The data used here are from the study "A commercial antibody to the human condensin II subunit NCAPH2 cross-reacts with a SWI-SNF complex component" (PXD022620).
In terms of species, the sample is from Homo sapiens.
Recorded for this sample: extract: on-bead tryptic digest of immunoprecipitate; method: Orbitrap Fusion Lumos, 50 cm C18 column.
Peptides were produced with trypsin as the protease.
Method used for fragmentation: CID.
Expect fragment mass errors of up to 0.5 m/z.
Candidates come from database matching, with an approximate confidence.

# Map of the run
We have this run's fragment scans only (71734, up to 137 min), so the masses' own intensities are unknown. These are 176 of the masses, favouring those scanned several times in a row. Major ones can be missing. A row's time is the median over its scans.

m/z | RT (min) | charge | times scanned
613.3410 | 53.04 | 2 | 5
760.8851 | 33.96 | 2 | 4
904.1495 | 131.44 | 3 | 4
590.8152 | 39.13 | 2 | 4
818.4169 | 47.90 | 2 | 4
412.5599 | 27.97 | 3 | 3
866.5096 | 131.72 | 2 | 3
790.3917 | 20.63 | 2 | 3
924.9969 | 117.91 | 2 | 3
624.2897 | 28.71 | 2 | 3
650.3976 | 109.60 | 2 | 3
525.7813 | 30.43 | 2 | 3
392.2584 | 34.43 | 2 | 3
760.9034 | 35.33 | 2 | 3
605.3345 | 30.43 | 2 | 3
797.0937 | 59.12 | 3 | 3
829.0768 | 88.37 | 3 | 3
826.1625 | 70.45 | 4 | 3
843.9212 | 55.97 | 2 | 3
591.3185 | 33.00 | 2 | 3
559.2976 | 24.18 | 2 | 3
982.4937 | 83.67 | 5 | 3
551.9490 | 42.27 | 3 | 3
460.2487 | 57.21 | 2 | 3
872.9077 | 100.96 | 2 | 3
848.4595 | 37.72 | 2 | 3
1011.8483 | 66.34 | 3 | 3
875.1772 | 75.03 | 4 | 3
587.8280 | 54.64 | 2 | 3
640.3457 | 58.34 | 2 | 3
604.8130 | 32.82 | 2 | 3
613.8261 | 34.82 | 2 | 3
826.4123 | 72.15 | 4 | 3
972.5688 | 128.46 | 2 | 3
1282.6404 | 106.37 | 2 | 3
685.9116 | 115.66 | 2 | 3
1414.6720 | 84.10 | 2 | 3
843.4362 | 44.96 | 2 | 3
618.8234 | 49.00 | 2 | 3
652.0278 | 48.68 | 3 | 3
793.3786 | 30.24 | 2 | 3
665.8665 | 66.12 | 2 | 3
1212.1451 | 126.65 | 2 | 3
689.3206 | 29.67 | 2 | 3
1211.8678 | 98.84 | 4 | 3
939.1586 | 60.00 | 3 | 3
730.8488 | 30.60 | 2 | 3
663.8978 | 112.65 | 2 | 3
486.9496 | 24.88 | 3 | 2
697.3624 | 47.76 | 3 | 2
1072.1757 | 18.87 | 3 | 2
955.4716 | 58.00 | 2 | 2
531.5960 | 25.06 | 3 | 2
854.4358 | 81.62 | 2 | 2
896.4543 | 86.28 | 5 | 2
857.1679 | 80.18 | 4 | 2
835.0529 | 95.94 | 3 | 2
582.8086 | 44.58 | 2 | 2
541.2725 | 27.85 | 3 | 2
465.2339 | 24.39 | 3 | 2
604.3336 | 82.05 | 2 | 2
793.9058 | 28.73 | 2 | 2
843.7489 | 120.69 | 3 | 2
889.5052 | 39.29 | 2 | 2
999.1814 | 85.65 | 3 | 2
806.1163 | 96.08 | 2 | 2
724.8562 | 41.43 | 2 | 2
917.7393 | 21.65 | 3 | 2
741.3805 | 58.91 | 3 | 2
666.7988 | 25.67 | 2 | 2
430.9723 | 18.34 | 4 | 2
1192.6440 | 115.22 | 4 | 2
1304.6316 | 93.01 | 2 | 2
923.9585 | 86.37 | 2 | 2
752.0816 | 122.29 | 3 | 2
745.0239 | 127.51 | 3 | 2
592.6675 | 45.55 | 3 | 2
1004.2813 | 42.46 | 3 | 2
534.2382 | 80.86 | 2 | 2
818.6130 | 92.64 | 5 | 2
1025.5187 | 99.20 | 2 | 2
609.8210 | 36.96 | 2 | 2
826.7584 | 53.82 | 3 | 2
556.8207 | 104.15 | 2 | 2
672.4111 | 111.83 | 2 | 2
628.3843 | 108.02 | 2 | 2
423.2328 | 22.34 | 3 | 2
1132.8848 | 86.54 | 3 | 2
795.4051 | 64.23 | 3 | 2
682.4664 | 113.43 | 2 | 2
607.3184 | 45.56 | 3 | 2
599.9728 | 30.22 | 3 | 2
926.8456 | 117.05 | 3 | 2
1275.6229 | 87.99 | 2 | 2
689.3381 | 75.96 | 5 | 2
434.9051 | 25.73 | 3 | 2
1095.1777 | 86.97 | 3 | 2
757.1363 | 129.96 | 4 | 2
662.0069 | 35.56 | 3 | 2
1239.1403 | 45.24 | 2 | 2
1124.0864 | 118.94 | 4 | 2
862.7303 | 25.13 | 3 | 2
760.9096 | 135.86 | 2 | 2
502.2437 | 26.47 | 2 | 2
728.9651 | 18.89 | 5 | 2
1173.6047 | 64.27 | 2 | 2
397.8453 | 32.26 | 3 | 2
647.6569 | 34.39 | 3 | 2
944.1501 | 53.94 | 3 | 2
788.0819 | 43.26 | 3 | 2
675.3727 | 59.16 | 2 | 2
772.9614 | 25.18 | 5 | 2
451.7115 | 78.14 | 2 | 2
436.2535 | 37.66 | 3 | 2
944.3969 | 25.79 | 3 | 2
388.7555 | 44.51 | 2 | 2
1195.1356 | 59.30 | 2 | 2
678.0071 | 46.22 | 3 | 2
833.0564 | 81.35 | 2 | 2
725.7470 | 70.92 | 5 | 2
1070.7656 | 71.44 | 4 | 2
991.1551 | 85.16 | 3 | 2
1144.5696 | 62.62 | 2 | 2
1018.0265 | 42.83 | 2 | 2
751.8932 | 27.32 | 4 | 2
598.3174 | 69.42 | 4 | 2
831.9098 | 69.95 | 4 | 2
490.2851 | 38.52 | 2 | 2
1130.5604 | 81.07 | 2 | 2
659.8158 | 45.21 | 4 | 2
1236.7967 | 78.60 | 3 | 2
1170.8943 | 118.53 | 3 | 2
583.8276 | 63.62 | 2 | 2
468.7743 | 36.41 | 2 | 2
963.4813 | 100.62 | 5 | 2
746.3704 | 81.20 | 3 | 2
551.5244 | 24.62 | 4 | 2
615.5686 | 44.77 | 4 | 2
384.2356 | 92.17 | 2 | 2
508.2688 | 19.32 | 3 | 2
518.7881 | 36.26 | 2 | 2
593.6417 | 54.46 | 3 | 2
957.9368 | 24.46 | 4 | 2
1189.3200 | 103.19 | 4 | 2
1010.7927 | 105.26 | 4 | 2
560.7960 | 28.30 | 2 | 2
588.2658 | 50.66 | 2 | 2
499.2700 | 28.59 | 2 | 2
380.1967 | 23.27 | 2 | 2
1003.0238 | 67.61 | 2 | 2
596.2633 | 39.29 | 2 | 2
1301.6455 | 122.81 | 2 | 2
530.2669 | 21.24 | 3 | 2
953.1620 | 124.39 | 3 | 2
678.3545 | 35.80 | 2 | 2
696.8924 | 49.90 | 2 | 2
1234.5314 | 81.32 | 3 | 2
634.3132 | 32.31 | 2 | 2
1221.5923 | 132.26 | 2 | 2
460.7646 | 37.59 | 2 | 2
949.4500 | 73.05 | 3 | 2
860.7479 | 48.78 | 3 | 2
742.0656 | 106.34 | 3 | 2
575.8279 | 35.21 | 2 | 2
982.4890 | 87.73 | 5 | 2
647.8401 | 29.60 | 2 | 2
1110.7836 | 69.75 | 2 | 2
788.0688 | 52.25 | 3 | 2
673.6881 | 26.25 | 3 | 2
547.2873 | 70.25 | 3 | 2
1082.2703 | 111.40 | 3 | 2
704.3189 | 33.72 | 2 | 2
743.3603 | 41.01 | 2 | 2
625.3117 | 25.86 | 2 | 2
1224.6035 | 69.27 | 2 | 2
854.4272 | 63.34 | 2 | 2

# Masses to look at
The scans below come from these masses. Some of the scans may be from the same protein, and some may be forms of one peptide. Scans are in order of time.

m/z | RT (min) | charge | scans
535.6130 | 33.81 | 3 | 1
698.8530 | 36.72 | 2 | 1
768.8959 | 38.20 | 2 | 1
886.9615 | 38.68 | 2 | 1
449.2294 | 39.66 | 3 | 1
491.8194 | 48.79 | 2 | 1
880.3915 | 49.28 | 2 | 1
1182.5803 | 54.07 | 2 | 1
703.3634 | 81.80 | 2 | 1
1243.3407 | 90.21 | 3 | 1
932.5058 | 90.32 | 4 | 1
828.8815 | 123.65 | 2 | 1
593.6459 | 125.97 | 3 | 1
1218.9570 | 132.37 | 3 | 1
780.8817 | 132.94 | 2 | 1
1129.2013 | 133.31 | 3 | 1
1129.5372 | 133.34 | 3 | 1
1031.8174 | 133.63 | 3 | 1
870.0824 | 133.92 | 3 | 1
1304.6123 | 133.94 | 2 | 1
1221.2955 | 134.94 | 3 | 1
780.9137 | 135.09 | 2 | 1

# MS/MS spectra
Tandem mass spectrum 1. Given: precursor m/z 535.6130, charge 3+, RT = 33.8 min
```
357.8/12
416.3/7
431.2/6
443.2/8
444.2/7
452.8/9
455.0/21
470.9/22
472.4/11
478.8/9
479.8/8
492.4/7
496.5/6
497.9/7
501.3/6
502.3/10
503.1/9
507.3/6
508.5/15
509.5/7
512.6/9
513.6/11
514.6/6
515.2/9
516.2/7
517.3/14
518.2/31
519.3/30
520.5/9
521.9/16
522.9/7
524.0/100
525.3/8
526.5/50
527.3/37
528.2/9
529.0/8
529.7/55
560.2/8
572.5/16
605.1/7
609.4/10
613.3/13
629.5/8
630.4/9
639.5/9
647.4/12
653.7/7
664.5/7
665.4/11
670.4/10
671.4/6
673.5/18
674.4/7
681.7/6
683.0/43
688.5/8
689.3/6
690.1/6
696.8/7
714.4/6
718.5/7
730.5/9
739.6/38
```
Assignment: EIHATIPETGLMHR, confident
From: Nuclear exosome regulator NRDE2 (NRDE2, Q9H7Z3)
Fragment matches: 443.2 y3 | 714.4 y6 | 470.9 y8 2+ | 665.4 b6 | 525.3 b10 2+ | 613.3 y5 or y11 2+ | 647.4 b12 2+ or b6-H2O | 529.7 precursor-H2O 3+

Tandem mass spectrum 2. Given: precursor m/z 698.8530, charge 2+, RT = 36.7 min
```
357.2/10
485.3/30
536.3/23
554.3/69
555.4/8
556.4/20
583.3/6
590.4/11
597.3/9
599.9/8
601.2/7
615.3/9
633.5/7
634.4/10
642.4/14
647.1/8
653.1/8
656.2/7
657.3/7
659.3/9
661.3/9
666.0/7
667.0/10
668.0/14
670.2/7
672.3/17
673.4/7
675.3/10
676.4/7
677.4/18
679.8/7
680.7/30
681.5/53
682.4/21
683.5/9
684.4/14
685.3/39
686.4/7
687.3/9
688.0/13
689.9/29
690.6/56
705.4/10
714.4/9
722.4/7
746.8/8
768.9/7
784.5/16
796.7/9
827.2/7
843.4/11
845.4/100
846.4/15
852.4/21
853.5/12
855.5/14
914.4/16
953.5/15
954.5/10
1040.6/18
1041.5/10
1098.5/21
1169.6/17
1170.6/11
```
Assignment: LNESTFDTQITK, confident
From: DNA-dependent protein kinase catalytic subunit (PRKDC, P78527)
Fragment matches: 590.4 y5 | 705.4 y6 | 852.4 y7 | 953.5 y8 | 1040.6 y9 | 1169.6 y10 | 642.4 y11 2+ | 357.2 b3 | 633.5 y11-H2O 2+ | 675.3 b6-NH3 | 689.9 precursor-H2O 2+ | 853.5 y7 iso1 | 954.5 y8 iso1 | 1041.5 y9 iso1 | 1170.6 y10 iso1

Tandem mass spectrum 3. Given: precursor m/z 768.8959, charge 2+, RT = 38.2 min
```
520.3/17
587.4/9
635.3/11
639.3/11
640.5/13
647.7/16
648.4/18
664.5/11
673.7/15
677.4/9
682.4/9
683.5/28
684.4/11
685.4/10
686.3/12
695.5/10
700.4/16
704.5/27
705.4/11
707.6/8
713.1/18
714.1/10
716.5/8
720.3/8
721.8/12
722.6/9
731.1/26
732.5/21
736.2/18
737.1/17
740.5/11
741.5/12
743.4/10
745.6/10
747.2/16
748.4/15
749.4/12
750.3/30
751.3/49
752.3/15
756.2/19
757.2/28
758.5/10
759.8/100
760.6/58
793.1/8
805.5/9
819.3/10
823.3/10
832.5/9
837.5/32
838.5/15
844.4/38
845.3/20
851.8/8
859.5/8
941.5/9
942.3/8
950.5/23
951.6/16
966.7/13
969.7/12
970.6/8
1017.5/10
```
Assignment: EITDKITTDEMIK, confident
From: Sister chromatid cohesion protein PDS5 homolog A (PDS5A, Q29RF7)
Fragment matches: 520.3 y4 | 635.3 y5 | 837.5 y7 | 950.5 y8 | 587.4 b5 | 700.4 b6 | 1017.5 b9 | 682.4 b6-H2O | 759.8 precursor-H2O 2+ | 838.5 y7 iso1 | 951.6 y8 iso1

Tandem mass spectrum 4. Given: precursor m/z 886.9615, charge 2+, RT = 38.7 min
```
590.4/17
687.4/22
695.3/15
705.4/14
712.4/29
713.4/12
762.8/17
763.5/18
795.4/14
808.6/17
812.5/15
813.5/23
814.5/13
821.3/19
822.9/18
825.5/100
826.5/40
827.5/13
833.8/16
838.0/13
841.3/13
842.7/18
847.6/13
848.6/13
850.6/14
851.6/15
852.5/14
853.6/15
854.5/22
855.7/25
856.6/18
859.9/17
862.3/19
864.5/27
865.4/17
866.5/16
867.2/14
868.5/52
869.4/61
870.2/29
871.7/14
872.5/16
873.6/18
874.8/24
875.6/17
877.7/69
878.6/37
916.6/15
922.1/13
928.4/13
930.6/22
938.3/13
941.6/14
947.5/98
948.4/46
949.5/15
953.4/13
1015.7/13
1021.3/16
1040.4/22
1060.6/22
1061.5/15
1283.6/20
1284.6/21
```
Compared with scan 2, this peptide measures about 376.22 Da heavier. Shared peaks include that scan's y5, y6, y8 and y9.
Assignment: FTKLNESTFDTQITK, confident
From: DNA-dependent protein kinase catalytic subunit (PRKDC, P78527)
Fragment matches: 590.4 y5 | 705.4 y6 | 953.4 y8 | 1040.4 y9 | 1283.6 y11 | 1284.6 b11 | 877.7 precursor-H2O 2+

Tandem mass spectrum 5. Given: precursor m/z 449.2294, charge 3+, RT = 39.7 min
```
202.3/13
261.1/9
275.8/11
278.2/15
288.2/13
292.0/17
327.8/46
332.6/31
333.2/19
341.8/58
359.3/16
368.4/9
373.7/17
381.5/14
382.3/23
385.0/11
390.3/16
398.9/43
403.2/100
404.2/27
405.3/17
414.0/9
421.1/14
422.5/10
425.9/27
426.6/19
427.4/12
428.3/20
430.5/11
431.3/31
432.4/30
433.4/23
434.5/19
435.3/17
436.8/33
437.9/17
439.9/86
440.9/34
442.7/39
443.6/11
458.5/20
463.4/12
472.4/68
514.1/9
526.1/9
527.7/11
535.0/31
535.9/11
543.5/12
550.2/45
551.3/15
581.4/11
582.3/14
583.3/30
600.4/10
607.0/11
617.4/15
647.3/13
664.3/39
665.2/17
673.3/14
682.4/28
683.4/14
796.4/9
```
Assignment: GKYYAVNFPMR, probable
From: Histone deacetylase 2 (HDAC2, Q92769)
Fragment matches: 403.2 y3 | 202.3 y3 2+ | 550.2 y4 | 275.8 y4 2+ | 664.3 y5 | 332.6 y5 2+ | 382.3 y6 2+ | 583.3 b5 | 682.4 b6 | 341.8 b6 2+ | 796.4 b7 | 398.9 b7 2+ | 472.4 b8 2+ | 288.2 y2-H2O | 404.2 y3 iso1 | 551.3 y4 iso1 | 665.2 y5 iso1 | 683.4 b6 iso1

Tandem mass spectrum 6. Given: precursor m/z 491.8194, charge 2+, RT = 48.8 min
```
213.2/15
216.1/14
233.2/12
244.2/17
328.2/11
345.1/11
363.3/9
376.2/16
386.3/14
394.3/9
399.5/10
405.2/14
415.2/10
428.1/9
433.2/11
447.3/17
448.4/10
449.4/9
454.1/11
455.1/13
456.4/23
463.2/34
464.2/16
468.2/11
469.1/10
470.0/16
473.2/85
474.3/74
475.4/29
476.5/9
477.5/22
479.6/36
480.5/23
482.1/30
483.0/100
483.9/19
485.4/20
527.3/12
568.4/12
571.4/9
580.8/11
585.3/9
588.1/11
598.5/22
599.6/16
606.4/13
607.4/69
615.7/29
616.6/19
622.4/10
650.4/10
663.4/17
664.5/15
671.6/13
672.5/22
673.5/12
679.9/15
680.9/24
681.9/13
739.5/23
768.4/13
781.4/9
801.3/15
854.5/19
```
Assignment: KGLLDVLPK, probable
From: E3 ubiquitin-protein ligase UBR5 (UBR5, O95071)
Fragment matches: 244.2 y2 | 456.4 y4 | 571.4 y5 | 399.5 y7 2+ | 854.5 y8 | 527.3 b5 | 739.5 b7 | 394.3 b4-H2O | 483.0 precursor-H2O 2+

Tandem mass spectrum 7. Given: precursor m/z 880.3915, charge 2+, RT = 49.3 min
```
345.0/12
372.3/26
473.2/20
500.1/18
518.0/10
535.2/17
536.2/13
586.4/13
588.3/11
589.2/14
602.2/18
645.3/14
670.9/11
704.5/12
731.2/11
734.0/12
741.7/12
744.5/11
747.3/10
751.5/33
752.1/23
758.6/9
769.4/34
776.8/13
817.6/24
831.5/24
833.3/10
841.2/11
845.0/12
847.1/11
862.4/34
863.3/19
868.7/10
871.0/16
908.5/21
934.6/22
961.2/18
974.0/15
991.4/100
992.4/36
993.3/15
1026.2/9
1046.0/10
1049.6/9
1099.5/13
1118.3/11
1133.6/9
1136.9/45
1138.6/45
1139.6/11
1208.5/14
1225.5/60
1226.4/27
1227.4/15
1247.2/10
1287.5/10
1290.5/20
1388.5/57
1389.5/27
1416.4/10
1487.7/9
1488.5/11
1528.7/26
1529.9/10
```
Assignment: SGQVYSFGCNDEGALGR, probable
From: Regulator of chromosome condensation (RCC1, P18754)
Fragment matches: 345.0 y3 | 473.2 y5 | 602.2 y6 | 831.5 y8 | 934.6 y9 | 991.4 y10 | 1138.6 y11 | 1225.5 y12 | 1388.5 y13 | 1487.7 y14 | 744.5 y14 2+ | 372.3 b4 | 535.2 b5 | 769.4 b7 | 1287.5 b12 | 1528.7 b15 | 1208.5 y12-NH3 | 751.5 b7-H2O | 992.4 y10 iso1 | 1139.6 y11 iso1 | 1226.4 y12 iso1 | 1389.5 y13 iso1

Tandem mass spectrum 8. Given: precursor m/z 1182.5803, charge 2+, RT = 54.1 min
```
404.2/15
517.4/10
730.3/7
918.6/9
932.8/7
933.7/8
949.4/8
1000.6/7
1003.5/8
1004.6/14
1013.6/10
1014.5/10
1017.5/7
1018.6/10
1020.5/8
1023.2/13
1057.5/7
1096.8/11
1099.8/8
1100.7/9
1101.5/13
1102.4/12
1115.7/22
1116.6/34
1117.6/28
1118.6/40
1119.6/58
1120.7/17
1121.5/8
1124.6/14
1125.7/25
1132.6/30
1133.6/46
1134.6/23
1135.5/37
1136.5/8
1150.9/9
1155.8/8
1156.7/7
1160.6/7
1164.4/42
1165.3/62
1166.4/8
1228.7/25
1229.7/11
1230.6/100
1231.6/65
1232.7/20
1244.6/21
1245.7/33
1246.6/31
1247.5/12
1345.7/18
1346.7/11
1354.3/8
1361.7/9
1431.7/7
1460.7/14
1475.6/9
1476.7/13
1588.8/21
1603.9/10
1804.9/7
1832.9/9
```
Assignment: SNSELEDEILCLEKDLKEEK, likely
From: cTAGE family member 15 (CTAGE15, A4D2H0) (or a close relative), if the peptide is right
Fragment matches: 1018.6 y8 | 1460.7 y12 | 1017.5 b9 | 1475.6 b13 | 1603.9 b14

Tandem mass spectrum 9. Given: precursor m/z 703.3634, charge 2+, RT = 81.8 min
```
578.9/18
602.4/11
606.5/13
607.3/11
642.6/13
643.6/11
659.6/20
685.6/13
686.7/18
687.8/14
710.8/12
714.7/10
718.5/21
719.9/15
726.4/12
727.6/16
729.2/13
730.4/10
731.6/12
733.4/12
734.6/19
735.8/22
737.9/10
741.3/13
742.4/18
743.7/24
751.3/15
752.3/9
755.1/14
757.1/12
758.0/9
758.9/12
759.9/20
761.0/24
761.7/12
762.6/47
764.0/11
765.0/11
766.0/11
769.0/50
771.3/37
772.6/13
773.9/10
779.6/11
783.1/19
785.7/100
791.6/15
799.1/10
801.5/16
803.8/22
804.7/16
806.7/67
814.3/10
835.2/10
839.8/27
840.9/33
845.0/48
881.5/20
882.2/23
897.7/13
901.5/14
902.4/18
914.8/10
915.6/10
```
Assignment: not identified

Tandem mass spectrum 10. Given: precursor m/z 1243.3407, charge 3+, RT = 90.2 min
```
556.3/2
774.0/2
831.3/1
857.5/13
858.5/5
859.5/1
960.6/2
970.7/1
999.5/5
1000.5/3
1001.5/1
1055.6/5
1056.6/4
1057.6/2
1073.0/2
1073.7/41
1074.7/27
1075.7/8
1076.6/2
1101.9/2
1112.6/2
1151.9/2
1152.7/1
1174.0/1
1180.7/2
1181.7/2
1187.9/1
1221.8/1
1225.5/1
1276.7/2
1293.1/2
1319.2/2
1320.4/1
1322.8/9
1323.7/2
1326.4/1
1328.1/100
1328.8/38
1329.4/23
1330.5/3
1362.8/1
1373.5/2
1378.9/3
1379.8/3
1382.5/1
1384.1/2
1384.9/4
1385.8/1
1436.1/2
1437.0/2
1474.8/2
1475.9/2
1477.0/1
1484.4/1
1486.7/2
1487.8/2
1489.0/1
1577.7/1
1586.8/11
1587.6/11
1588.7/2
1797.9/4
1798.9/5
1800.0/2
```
Assignment: ASPATQPPPLLPPSATGPDATVGGPAPTPLLPPSATASVK isolated at M+1, probable
From: KH domain-containing, RNA-binding, signal transduction-associated protein 1 (KHDRBS1, Q07666)
Fragment matches: 857.5 y9 | 1180.7 y12 | 1378.9 y14 | 1073.0 y23 2+ | 1328.1 y29 2+ | 1586.8 y34 2+ | 1073.7 b11 | 1322.8 b29 2+ | 1436.1 b31 2+ | 1055.6 b11-H2O | 858.5 y9 iso1 | 1074.7 b11 iso1 | 1181.7 y12 iso1

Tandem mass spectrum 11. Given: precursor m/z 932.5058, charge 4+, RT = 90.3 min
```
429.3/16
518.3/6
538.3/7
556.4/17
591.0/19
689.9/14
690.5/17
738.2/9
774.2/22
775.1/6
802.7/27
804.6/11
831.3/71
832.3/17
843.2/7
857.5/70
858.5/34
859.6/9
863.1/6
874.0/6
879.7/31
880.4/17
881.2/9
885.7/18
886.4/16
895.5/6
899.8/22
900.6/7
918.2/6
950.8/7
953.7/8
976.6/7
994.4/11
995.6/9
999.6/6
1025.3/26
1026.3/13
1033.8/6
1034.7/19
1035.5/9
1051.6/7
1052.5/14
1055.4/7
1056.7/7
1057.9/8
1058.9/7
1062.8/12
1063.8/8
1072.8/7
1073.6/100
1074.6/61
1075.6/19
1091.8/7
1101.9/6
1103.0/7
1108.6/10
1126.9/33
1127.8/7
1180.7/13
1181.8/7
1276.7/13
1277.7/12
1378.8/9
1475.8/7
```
Assignment: ASPATQPPPLLPPSATGPDATVGGPAPTPLLPPSATASVK, probable
From: KH domain-containing, RNA-binding, signal transduction-associated protein 1 (KHDRBS1, Q07666)
Fragment matches: 857.5 y9 | 429.3 y9 2+ | 1180.7 y12 | 591.0 y12 2+ | 1378.8 y14 | 689.9 y14 2+ | 774.2 y16 2+ | 802.7 y17 2+ | 831.3 y18 2+ | 1072.8 y23 2+ | 556.4 b6 | 1073.6 b11 | 1062.8 b23 2+ | 953.7 y10-NH3 | 538.3 b6-H2O | 1056.7 b11-NH3 | 1025.3 b22-H2O 2+ | 858.5 y9 iso1 | 1074.6 b11 iso1 | 1181.8 y12 iso1

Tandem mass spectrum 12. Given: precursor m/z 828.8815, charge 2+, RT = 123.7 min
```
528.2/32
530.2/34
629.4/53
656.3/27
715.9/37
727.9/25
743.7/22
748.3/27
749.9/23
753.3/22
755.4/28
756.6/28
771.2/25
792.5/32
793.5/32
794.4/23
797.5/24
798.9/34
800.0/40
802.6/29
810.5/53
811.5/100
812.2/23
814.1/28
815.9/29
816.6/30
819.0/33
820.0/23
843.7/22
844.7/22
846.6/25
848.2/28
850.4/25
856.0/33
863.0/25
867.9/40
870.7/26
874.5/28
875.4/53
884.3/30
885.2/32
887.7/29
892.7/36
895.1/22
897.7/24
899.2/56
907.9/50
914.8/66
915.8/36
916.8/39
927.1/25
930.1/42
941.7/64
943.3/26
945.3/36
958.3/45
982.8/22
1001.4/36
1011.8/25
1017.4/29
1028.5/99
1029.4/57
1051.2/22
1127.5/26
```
Assignment: DDWLVSWVQSYCR, probable
From: DNA-dependent protein kinase catalytic subunit (PRKDC, P78527)
Fragment matches: 528.2 y4 | 656.3 y5 | 755.4 y6 | 941.7 y7 | 1028.5 y8 | 1127.5 y9 | 530.2 b4 | 629.4 b5 | 1001.4 b8 | 884.3 b7-H2O | 1029.4 y8 iso1

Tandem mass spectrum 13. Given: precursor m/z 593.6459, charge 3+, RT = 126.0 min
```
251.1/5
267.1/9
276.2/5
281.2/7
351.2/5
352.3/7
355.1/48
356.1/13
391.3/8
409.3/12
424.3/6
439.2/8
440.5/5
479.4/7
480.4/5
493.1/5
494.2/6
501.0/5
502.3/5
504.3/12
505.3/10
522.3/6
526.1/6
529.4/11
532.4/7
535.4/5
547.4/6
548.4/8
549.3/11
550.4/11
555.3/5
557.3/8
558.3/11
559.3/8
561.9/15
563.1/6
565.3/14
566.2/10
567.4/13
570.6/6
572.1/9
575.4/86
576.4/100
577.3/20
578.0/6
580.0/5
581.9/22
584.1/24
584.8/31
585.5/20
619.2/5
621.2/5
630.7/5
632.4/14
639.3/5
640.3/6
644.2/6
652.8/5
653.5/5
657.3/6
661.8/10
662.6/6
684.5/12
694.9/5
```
Assignment: EDVLSLLETFQLDTR, probable
From: Fanconi anemia group D2 protein (FANCD2, Q9BXW9)
Fragment matches: 276.2 y2 | 391.3 y3 | 504.3 y4 | 632.4 y5 | 561.9 y9 2+ | 661.8 y11 2+ | 657.3 b6

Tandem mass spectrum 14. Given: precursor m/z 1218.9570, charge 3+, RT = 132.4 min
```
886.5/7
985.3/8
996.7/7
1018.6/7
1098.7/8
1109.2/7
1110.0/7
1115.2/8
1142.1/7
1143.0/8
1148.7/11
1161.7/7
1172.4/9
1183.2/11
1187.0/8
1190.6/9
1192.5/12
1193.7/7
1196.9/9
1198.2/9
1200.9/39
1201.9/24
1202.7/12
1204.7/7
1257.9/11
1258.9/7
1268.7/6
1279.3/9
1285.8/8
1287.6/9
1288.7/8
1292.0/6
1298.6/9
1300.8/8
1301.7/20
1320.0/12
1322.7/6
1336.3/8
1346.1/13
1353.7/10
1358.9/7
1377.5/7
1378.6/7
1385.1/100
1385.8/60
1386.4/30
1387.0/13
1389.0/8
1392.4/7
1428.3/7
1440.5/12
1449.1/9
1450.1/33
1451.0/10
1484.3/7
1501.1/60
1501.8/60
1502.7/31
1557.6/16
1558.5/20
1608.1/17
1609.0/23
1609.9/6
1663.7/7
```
Assignment: VLVQTLCEPASIGFN[+0.9840]IGDVQVMAHLPDVCVNLMK, unlikely or VLVQTLCEPASIGFNIGDVQ[+0.9840]VMAHLPDVCVNLMK, unlikely or VLVQTLCEPASIGFNIGDVQVMAHLPDVCVNLMK isolated at M+1, unlikely or VLVQTLCEPASIGFNIGDVQVMAHLPDVCVN[+0.9840]LMK, unlikely
From: DNA-dependent protein kinase catalytic subunit (PRKDC, P78527)
Fragment matches, taking the likeliest candidate: 1018.6 y9 | 1268.7 y11 | 985.3 y18 2+ | 1172.4 y21 2+ | 1200.9 y22 2+ | 1257.9 y23 2+ | 1385.1 y26 2+ | 1450.1 y27 2+ | 1501.1 y28 2+ | 1557.6 y29 2+ | 1608.1 y30 2+ | 886.5 b8 | 1322.7 y12-NH3

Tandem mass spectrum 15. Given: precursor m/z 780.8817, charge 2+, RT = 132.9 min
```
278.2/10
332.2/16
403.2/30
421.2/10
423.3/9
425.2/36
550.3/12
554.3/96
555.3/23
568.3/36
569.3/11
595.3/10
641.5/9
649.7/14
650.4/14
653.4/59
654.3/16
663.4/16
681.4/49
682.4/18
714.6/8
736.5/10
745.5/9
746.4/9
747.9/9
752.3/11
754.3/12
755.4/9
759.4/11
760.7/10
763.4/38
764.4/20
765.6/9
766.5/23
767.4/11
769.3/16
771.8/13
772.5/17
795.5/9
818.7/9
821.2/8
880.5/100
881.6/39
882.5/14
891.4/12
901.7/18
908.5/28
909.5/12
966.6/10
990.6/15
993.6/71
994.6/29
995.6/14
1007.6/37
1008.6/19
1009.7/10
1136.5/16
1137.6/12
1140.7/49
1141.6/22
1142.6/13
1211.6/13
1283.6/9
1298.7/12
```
Assignment: DFSAFINLVEFCR, probable
From: DNA-dependent protein kinase catalytic subunit (PRKDC, P78527)
Fragment matches: 278.2 y2 | 425.2 y3 | 554.3 y4 | 653.4 y5 | 766.5 y6 | 880.5 y7 | 993.6 y8 | 1140.7 y9 | 1211.6 y10 | 1298.7 y11 | 421.2 b4 | 568.3 b5 | 681.4 b6 | 795.5 b7 | 908.5 b8 | 1007.6 b9 | 1136.5 b10 | 1283.6 b11 | 332.2 b3-H2O | 403.2 b4-H2O | 550.3 b5-H2O | 663.4 b6-H2O | 891.4 b8-NH3 | 990.6 b9-NH3 | 771.8 precursor-H2O 2+ | 555.3 y4 iso1 | 569.3 b5 iso1 | 654.3 y5 iso1 | 682.4 b6 iso1 | 767.4 y6 iso1 | 881.6 y7 iso1 | 909.5 b8 iso1 | 994.6 y8 iso1 | 1008.6 b9 iso1 | 1137.6 b10 iso1 | 1141.6 y9 iso1

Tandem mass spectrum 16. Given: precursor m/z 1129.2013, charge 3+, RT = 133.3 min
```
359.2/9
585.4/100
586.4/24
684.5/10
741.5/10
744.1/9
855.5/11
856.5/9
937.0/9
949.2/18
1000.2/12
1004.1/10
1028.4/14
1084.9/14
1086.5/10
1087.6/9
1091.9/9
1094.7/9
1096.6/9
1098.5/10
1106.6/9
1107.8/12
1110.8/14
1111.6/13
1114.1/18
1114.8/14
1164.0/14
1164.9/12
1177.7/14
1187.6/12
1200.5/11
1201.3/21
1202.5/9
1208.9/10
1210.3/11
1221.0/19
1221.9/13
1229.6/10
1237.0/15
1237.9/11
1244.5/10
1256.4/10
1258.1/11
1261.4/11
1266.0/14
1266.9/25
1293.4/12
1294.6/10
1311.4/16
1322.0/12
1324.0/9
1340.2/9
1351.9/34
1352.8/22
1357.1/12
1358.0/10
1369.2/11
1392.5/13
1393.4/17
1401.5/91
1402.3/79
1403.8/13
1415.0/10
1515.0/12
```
Assignment: FLVPDMMDDICQEQFLELSYLNGVPEPSR, probable
From: KH domain-containing, RNA-binding, signal transduction-associated protein 1 (KHDRBS1, Q07666)
Fragment matches: 359.2 y3 | 585.4 y5 | 684.5 y6 | 741.5 y7 | 855.5 y8 | 1177.7 b10 | 1084.9 b18 2+ | 1266.0 b21 2+ | 1351.9 b23 2+ | 1401.5 b24 2+ | 586.4 y5 iso1

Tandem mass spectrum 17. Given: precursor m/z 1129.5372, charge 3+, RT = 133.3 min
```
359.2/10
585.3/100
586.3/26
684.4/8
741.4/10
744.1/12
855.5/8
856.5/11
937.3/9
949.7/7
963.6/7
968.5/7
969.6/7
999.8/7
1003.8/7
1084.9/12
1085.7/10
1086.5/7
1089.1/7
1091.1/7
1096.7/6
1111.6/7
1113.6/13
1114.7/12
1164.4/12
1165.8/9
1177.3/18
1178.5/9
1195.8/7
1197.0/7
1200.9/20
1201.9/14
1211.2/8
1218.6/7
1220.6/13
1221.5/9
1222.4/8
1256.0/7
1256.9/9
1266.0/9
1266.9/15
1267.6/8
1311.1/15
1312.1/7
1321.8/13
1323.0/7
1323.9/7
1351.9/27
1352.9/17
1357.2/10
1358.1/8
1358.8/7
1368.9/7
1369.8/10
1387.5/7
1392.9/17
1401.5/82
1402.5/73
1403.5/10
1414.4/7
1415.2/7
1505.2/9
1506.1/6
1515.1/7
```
Assignment: FLVPDMMDDICQEQFLELSYLNGVPEPSR isolated at M+1, probable
From: KH domain-containing, RNA-binding, signal transduction-associated protein 1 (KHDRBS1, Q07666)
Fragment matches: 359.2 y3 | 585.3 y5 | 684.4 y6 | 741.4 y7 | 855.5 y8 | 968.5 y9 | 1218.6 y11 | 1177.3 b10 | 963.6 b16 2+ | 1084.9 b18 2+ | 1266.0 b21 2+ | 1351.9 b23 2+ | 1401.5 b24 2+ | 1113.6 y10-H2O | 586.3 y5 iso1

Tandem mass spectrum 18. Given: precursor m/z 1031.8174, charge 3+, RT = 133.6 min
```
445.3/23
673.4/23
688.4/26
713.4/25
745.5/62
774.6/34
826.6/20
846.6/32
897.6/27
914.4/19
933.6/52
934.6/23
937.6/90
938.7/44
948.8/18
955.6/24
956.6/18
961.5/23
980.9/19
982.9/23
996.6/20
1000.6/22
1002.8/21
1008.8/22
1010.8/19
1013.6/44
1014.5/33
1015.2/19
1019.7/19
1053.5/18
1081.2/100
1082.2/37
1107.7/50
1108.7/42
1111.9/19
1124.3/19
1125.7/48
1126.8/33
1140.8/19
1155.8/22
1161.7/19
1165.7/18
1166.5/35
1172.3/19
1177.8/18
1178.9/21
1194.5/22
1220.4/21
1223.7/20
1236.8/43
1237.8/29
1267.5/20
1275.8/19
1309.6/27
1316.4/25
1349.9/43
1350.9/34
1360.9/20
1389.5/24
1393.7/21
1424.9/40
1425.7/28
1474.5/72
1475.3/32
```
Assignment: FNVGEDCPVFDGLFEFCQLSTGGSVAGAVK, probable
From: Histone deacetylase 2 (HDAC2, Q92769)
Fragment matches: 445.3 y5 | 688.4 y8 | 745.5 y9 | 846.6 y10 | 933.6 y11 | 961.5 b9 | 1393.7 b13 | 1081.2 b19 2+ | 1275.8 b24 2+ | 1360.9 b26 2+ | 1389.5 b27 2+ | 1474.5 b29 2+ | 826.6 b15-H2O 2+ | 1316.4 b25-H2O 2+ | 1424.9 b28 2+ or y15 | 934.6 y11 iso1

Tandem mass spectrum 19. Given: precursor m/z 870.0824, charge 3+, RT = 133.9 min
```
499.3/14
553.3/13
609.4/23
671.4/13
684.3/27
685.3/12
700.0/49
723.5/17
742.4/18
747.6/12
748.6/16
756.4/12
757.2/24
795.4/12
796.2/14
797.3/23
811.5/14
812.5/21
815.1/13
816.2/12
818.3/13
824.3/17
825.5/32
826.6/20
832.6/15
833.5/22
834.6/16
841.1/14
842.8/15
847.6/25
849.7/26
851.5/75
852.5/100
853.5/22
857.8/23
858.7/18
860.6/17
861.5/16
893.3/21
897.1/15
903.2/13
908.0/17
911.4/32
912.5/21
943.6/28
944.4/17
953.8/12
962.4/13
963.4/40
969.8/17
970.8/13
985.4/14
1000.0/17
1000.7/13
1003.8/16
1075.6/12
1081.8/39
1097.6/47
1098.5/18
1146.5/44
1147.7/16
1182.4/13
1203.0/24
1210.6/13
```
Assignment: NSIENIANETVNVLWNICECSSR, probable
From: HEAT repeat-containing protein 3 (HEATR3, Q7Z4Q2)
Fragment matches: 684.3 y6 | 797.3 y7 | 911.4 y8 | 1097.6 y9 | 1210.6 y10 | 812.5 y14 2+ | 969.8 y17 2+ | 671.4 b6 | 742.4 b7 | 985.4 b9 | 700.0 b13 2+ | 756.4 b14 2+ | 849.7 b15 2+ | 963.4 b17 2+ | 685.3 y6 iso1 | 912.5 y8 iso1 | 1098.5 y9 iso1

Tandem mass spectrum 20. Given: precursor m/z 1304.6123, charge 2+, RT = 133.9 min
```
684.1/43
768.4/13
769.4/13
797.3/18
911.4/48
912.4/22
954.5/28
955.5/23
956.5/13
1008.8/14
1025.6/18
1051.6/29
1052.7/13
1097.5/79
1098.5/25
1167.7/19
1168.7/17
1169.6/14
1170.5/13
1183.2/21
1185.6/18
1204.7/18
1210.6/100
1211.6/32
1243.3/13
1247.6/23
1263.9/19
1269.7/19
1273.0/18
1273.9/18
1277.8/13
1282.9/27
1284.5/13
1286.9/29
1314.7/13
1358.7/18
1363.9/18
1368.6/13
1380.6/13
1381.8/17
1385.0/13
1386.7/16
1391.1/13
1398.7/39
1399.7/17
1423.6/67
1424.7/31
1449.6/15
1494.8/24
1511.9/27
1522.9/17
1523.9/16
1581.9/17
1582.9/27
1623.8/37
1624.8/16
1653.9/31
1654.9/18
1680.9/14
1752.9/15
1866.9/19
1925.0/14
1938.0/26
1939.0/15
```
Same neutral mass as scan 19, in a different charge state and at about the same time. The peaks in common include scan 19's y6, y7, y8, y9 and y10.
Assignment: NSIENIANETVNVLWNICECSSR, probable
From: HEAT repeat-containing protein 3 (HEATR3, Q7Z4Q2)
Fragment matches: 684.1 y6 | 797.3 y7 | 911.4 y8 | 1097.5 y9 | 1210.6 y10 | 1423.6 y12 | 1522.9 y13 | 1623.8 y14 | 1752.9 y15 | 1866.9 y16 | 1938.0 y17 | 1247.6 y22 2+ | 1185.6 b11 | 1398.7 b13 | 1511.9 b14 | 1925.0 b17 | 1167.7 b11-H2O | 1494.8 b14-NH3 | 1680.9 b15-NH3 | 912.4 y8 iso1 | 1098.5 y9 iso1 | 1168.7 b11-H2O iso1 | 1211.6 y10 iso1 | 1399.7 b13 iso1 | 1424.7 y12 iso1 | 1523.9 y13 iso1 | 1624.8 y14 iso1 | 1939.0 y17 iso1

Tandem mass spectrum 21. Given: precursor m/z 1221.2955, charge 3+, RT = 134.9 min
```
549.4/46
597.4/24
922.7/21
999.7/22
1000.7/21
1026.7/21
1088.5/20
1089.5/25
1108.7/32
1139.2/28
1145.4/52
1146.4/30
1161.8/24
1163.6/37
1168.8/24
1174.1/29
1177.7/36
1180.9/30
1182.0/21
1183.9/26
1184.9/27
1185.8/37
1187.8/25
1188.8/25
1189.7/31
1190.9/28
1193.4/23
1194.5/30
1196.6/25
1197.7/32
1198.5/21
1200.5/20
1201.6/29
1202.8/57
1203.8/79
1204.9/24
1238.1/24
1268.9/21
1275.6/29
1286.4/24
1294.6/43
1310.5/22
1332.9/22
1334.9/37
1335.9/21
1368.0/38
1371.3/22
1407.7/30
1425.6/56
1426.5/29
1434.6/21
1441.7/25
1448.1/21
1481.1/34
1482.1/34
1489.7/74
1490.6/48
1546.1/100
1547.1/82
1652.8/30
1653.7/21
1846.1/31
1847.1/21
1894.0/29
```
Assignment: LDQGGVIQDFINALDQLSNPELLFKDWSN[+0.9840]DVR isolated at M+1, unlikely or LDQGGVIQDFIN[+0.9840]ALDQLSNPELLFKDWSNDVR isolated at M+1, unlikely or LDQGGVIQDFINALDQLSN[+0.9840]PELLFKDWSNDVR isolated at M+1, unlikely or LDQGGVIQDFINALDQ[+0.9840]LSNPELLFKDWSNDVR isolated at M+1, unlikely
From: DNA-dependent protein kinase catalytic subunit (PRKDC, P78527)
Fragment matches, taking the likeliest candidate: 1180.9 y20 2+ | 1238.1 y21 2+ | 1294.6 y22 2+ | 1368.0 y23 2+ | 1425.6 y24 2+ | 1489.7 y25 2+ | 1546.1 y26 2+ | 1652.8 y29 2+ | 1145.4 y19 2+ or y30 3+

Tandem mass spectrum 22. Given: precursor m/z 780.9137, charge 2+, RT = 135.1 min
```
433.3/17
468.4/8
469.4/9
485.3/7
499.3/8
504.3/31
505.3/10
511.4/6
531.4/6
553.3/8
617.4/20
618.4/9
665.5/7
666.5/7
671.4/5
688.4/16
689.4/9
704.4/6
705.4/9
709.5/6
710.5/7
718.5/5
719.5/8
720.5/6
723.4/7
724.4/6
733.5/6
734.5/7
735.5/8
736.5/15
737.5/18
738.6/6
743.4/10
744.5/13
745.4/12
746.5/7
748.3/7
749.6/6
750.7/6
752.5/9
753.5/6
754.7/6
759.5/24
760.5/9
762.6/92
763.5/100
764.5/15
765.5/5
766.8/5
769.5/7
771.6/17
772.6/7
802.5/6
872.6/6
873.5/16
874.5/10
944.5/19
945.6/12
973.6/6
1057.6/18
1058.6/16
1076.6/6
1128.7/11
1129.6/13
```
Assignment: [-17.0265]-QLIFCTLAALAEER, probable
From: tRNA (guanine(27)-N(2))-dimethyltransferase (TRMT1L, Q7Z2T5)
Fragment matches: 433.3 y3 | 504.3 y4 | 617.4 y5 | 688.4 y6 | 759.5 y7 | 872.6 y8 | 973.6 y9 | 1076.6 y10 | 485.3 b4 | 689.4 b6 | 802.5 b7 | 873.5 b8 | 944.5 b9 | 1057.6 b10 | 1128.7 b11 | 468.4 b4-NH3 | 505.3 y4 iso1 | 618.4 y5 iso1 | 760.5 y7 iso1 | 874.5 b8 iso1 | 945.6 b9 iso1

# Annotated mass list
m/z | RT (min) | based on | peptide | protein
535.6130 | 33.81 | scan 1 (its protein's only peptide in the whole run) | EIHATIPETGLMHR | NRDE2 (rests on one peptide)
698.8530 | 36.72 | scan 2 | LNESTFDTQITK | PRKDC
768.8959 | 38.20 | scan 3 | EITDKITTDEMIK | PDS5A
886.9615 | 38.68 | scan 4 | FTKLNESTFDTQITK | PRKDC
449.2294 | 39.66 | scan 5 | GKYYAVNFPMR | HDAC2
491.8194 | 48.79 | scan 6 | KGLLDVLPK | UBR5
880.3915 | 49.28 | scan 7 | SGQVYSFGCNDEGALGR | RCC1
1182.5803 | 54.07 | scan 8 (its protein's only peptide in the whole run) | SNSELEDEILCLEKDLKEEK (uncertain) | CTAGE15 (or a close relative), if the peptide is right (rests on one peptide)
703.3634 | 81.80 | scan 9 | no label | -
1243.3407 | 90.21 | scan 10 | ASPATQPPPLLPPSATGPDATVGGPAPTPLLPPSATASVK isolated at M+1 | KHDRBS1
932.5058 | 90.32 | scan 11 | ASPATQPPPLLPPSATGPDATVGGPAPTPLLPPSATASVK | KHDRBS1
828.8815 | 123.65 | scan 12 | DDWLVSWVQSYCR | PRKDC
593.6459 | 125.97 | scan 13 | EDVLSLLETFQLDTR | FANCD2
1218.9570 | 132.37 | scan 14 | VLVQTLCEPASIGFN[+0.9840]IGDVQVMAHLPDVCVNLMK (modification uncertain) | PRKDC
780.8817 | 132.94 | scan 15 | DFSAFINLVEFCR | PRKDC
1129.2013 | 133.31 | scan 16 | FLVPDMMDDICQEQFLELSYLNGVPEPSR | KHDRBS1
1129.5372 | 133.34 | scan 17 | FLVPDMMDDICQEQFLELSYLNGVPEPSR isolated at M+1 | KHDRBS1
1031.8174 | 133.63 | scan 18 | FNVGEDCPVFDGLFEFCQLSTGGSVAGAVK | HDAC2
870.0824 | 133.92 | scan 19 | NSIENIANETVNVLWNICECSSR | HEATR3
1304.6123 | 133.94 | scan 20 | NSIENIANETVNVLWNICECSSR | HEATR3
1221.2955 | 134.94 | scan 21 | LDQGGVIQDFINALDQLSNPELLFKDWSN[+0.9840]DVR isolated at M+1 (uncertain) | PRKDC
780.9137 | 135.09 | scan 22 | [-17.0265]-QLIFCTLAALAEER | TRMT1L

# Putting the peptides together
- Scans 2, 4, 12, 14, 15 and 21: 6 peptides of DNA-dependent protein kinase catalytic subunit (PRKDC, P78527). These scans cover residues 619-631, 1371-1404, 1855-1869, 3270-3282 and 3562-3593 of its 4128 residues.
- Scans 5 and 18: 2 peptides of Histone deacetylase 2 (HDAC2, Q92769). These scans cover residues 95-124 and 220-230 of its 488 residues.
- Scans 10, 11, 16 and 17: 2 peptides of KH domain-containing, RNA-binding, signal transduction-associated protein 1 (KHDRBS1, Q07666). These scans cover residues 57-96 and 254-282 of its 443 residues.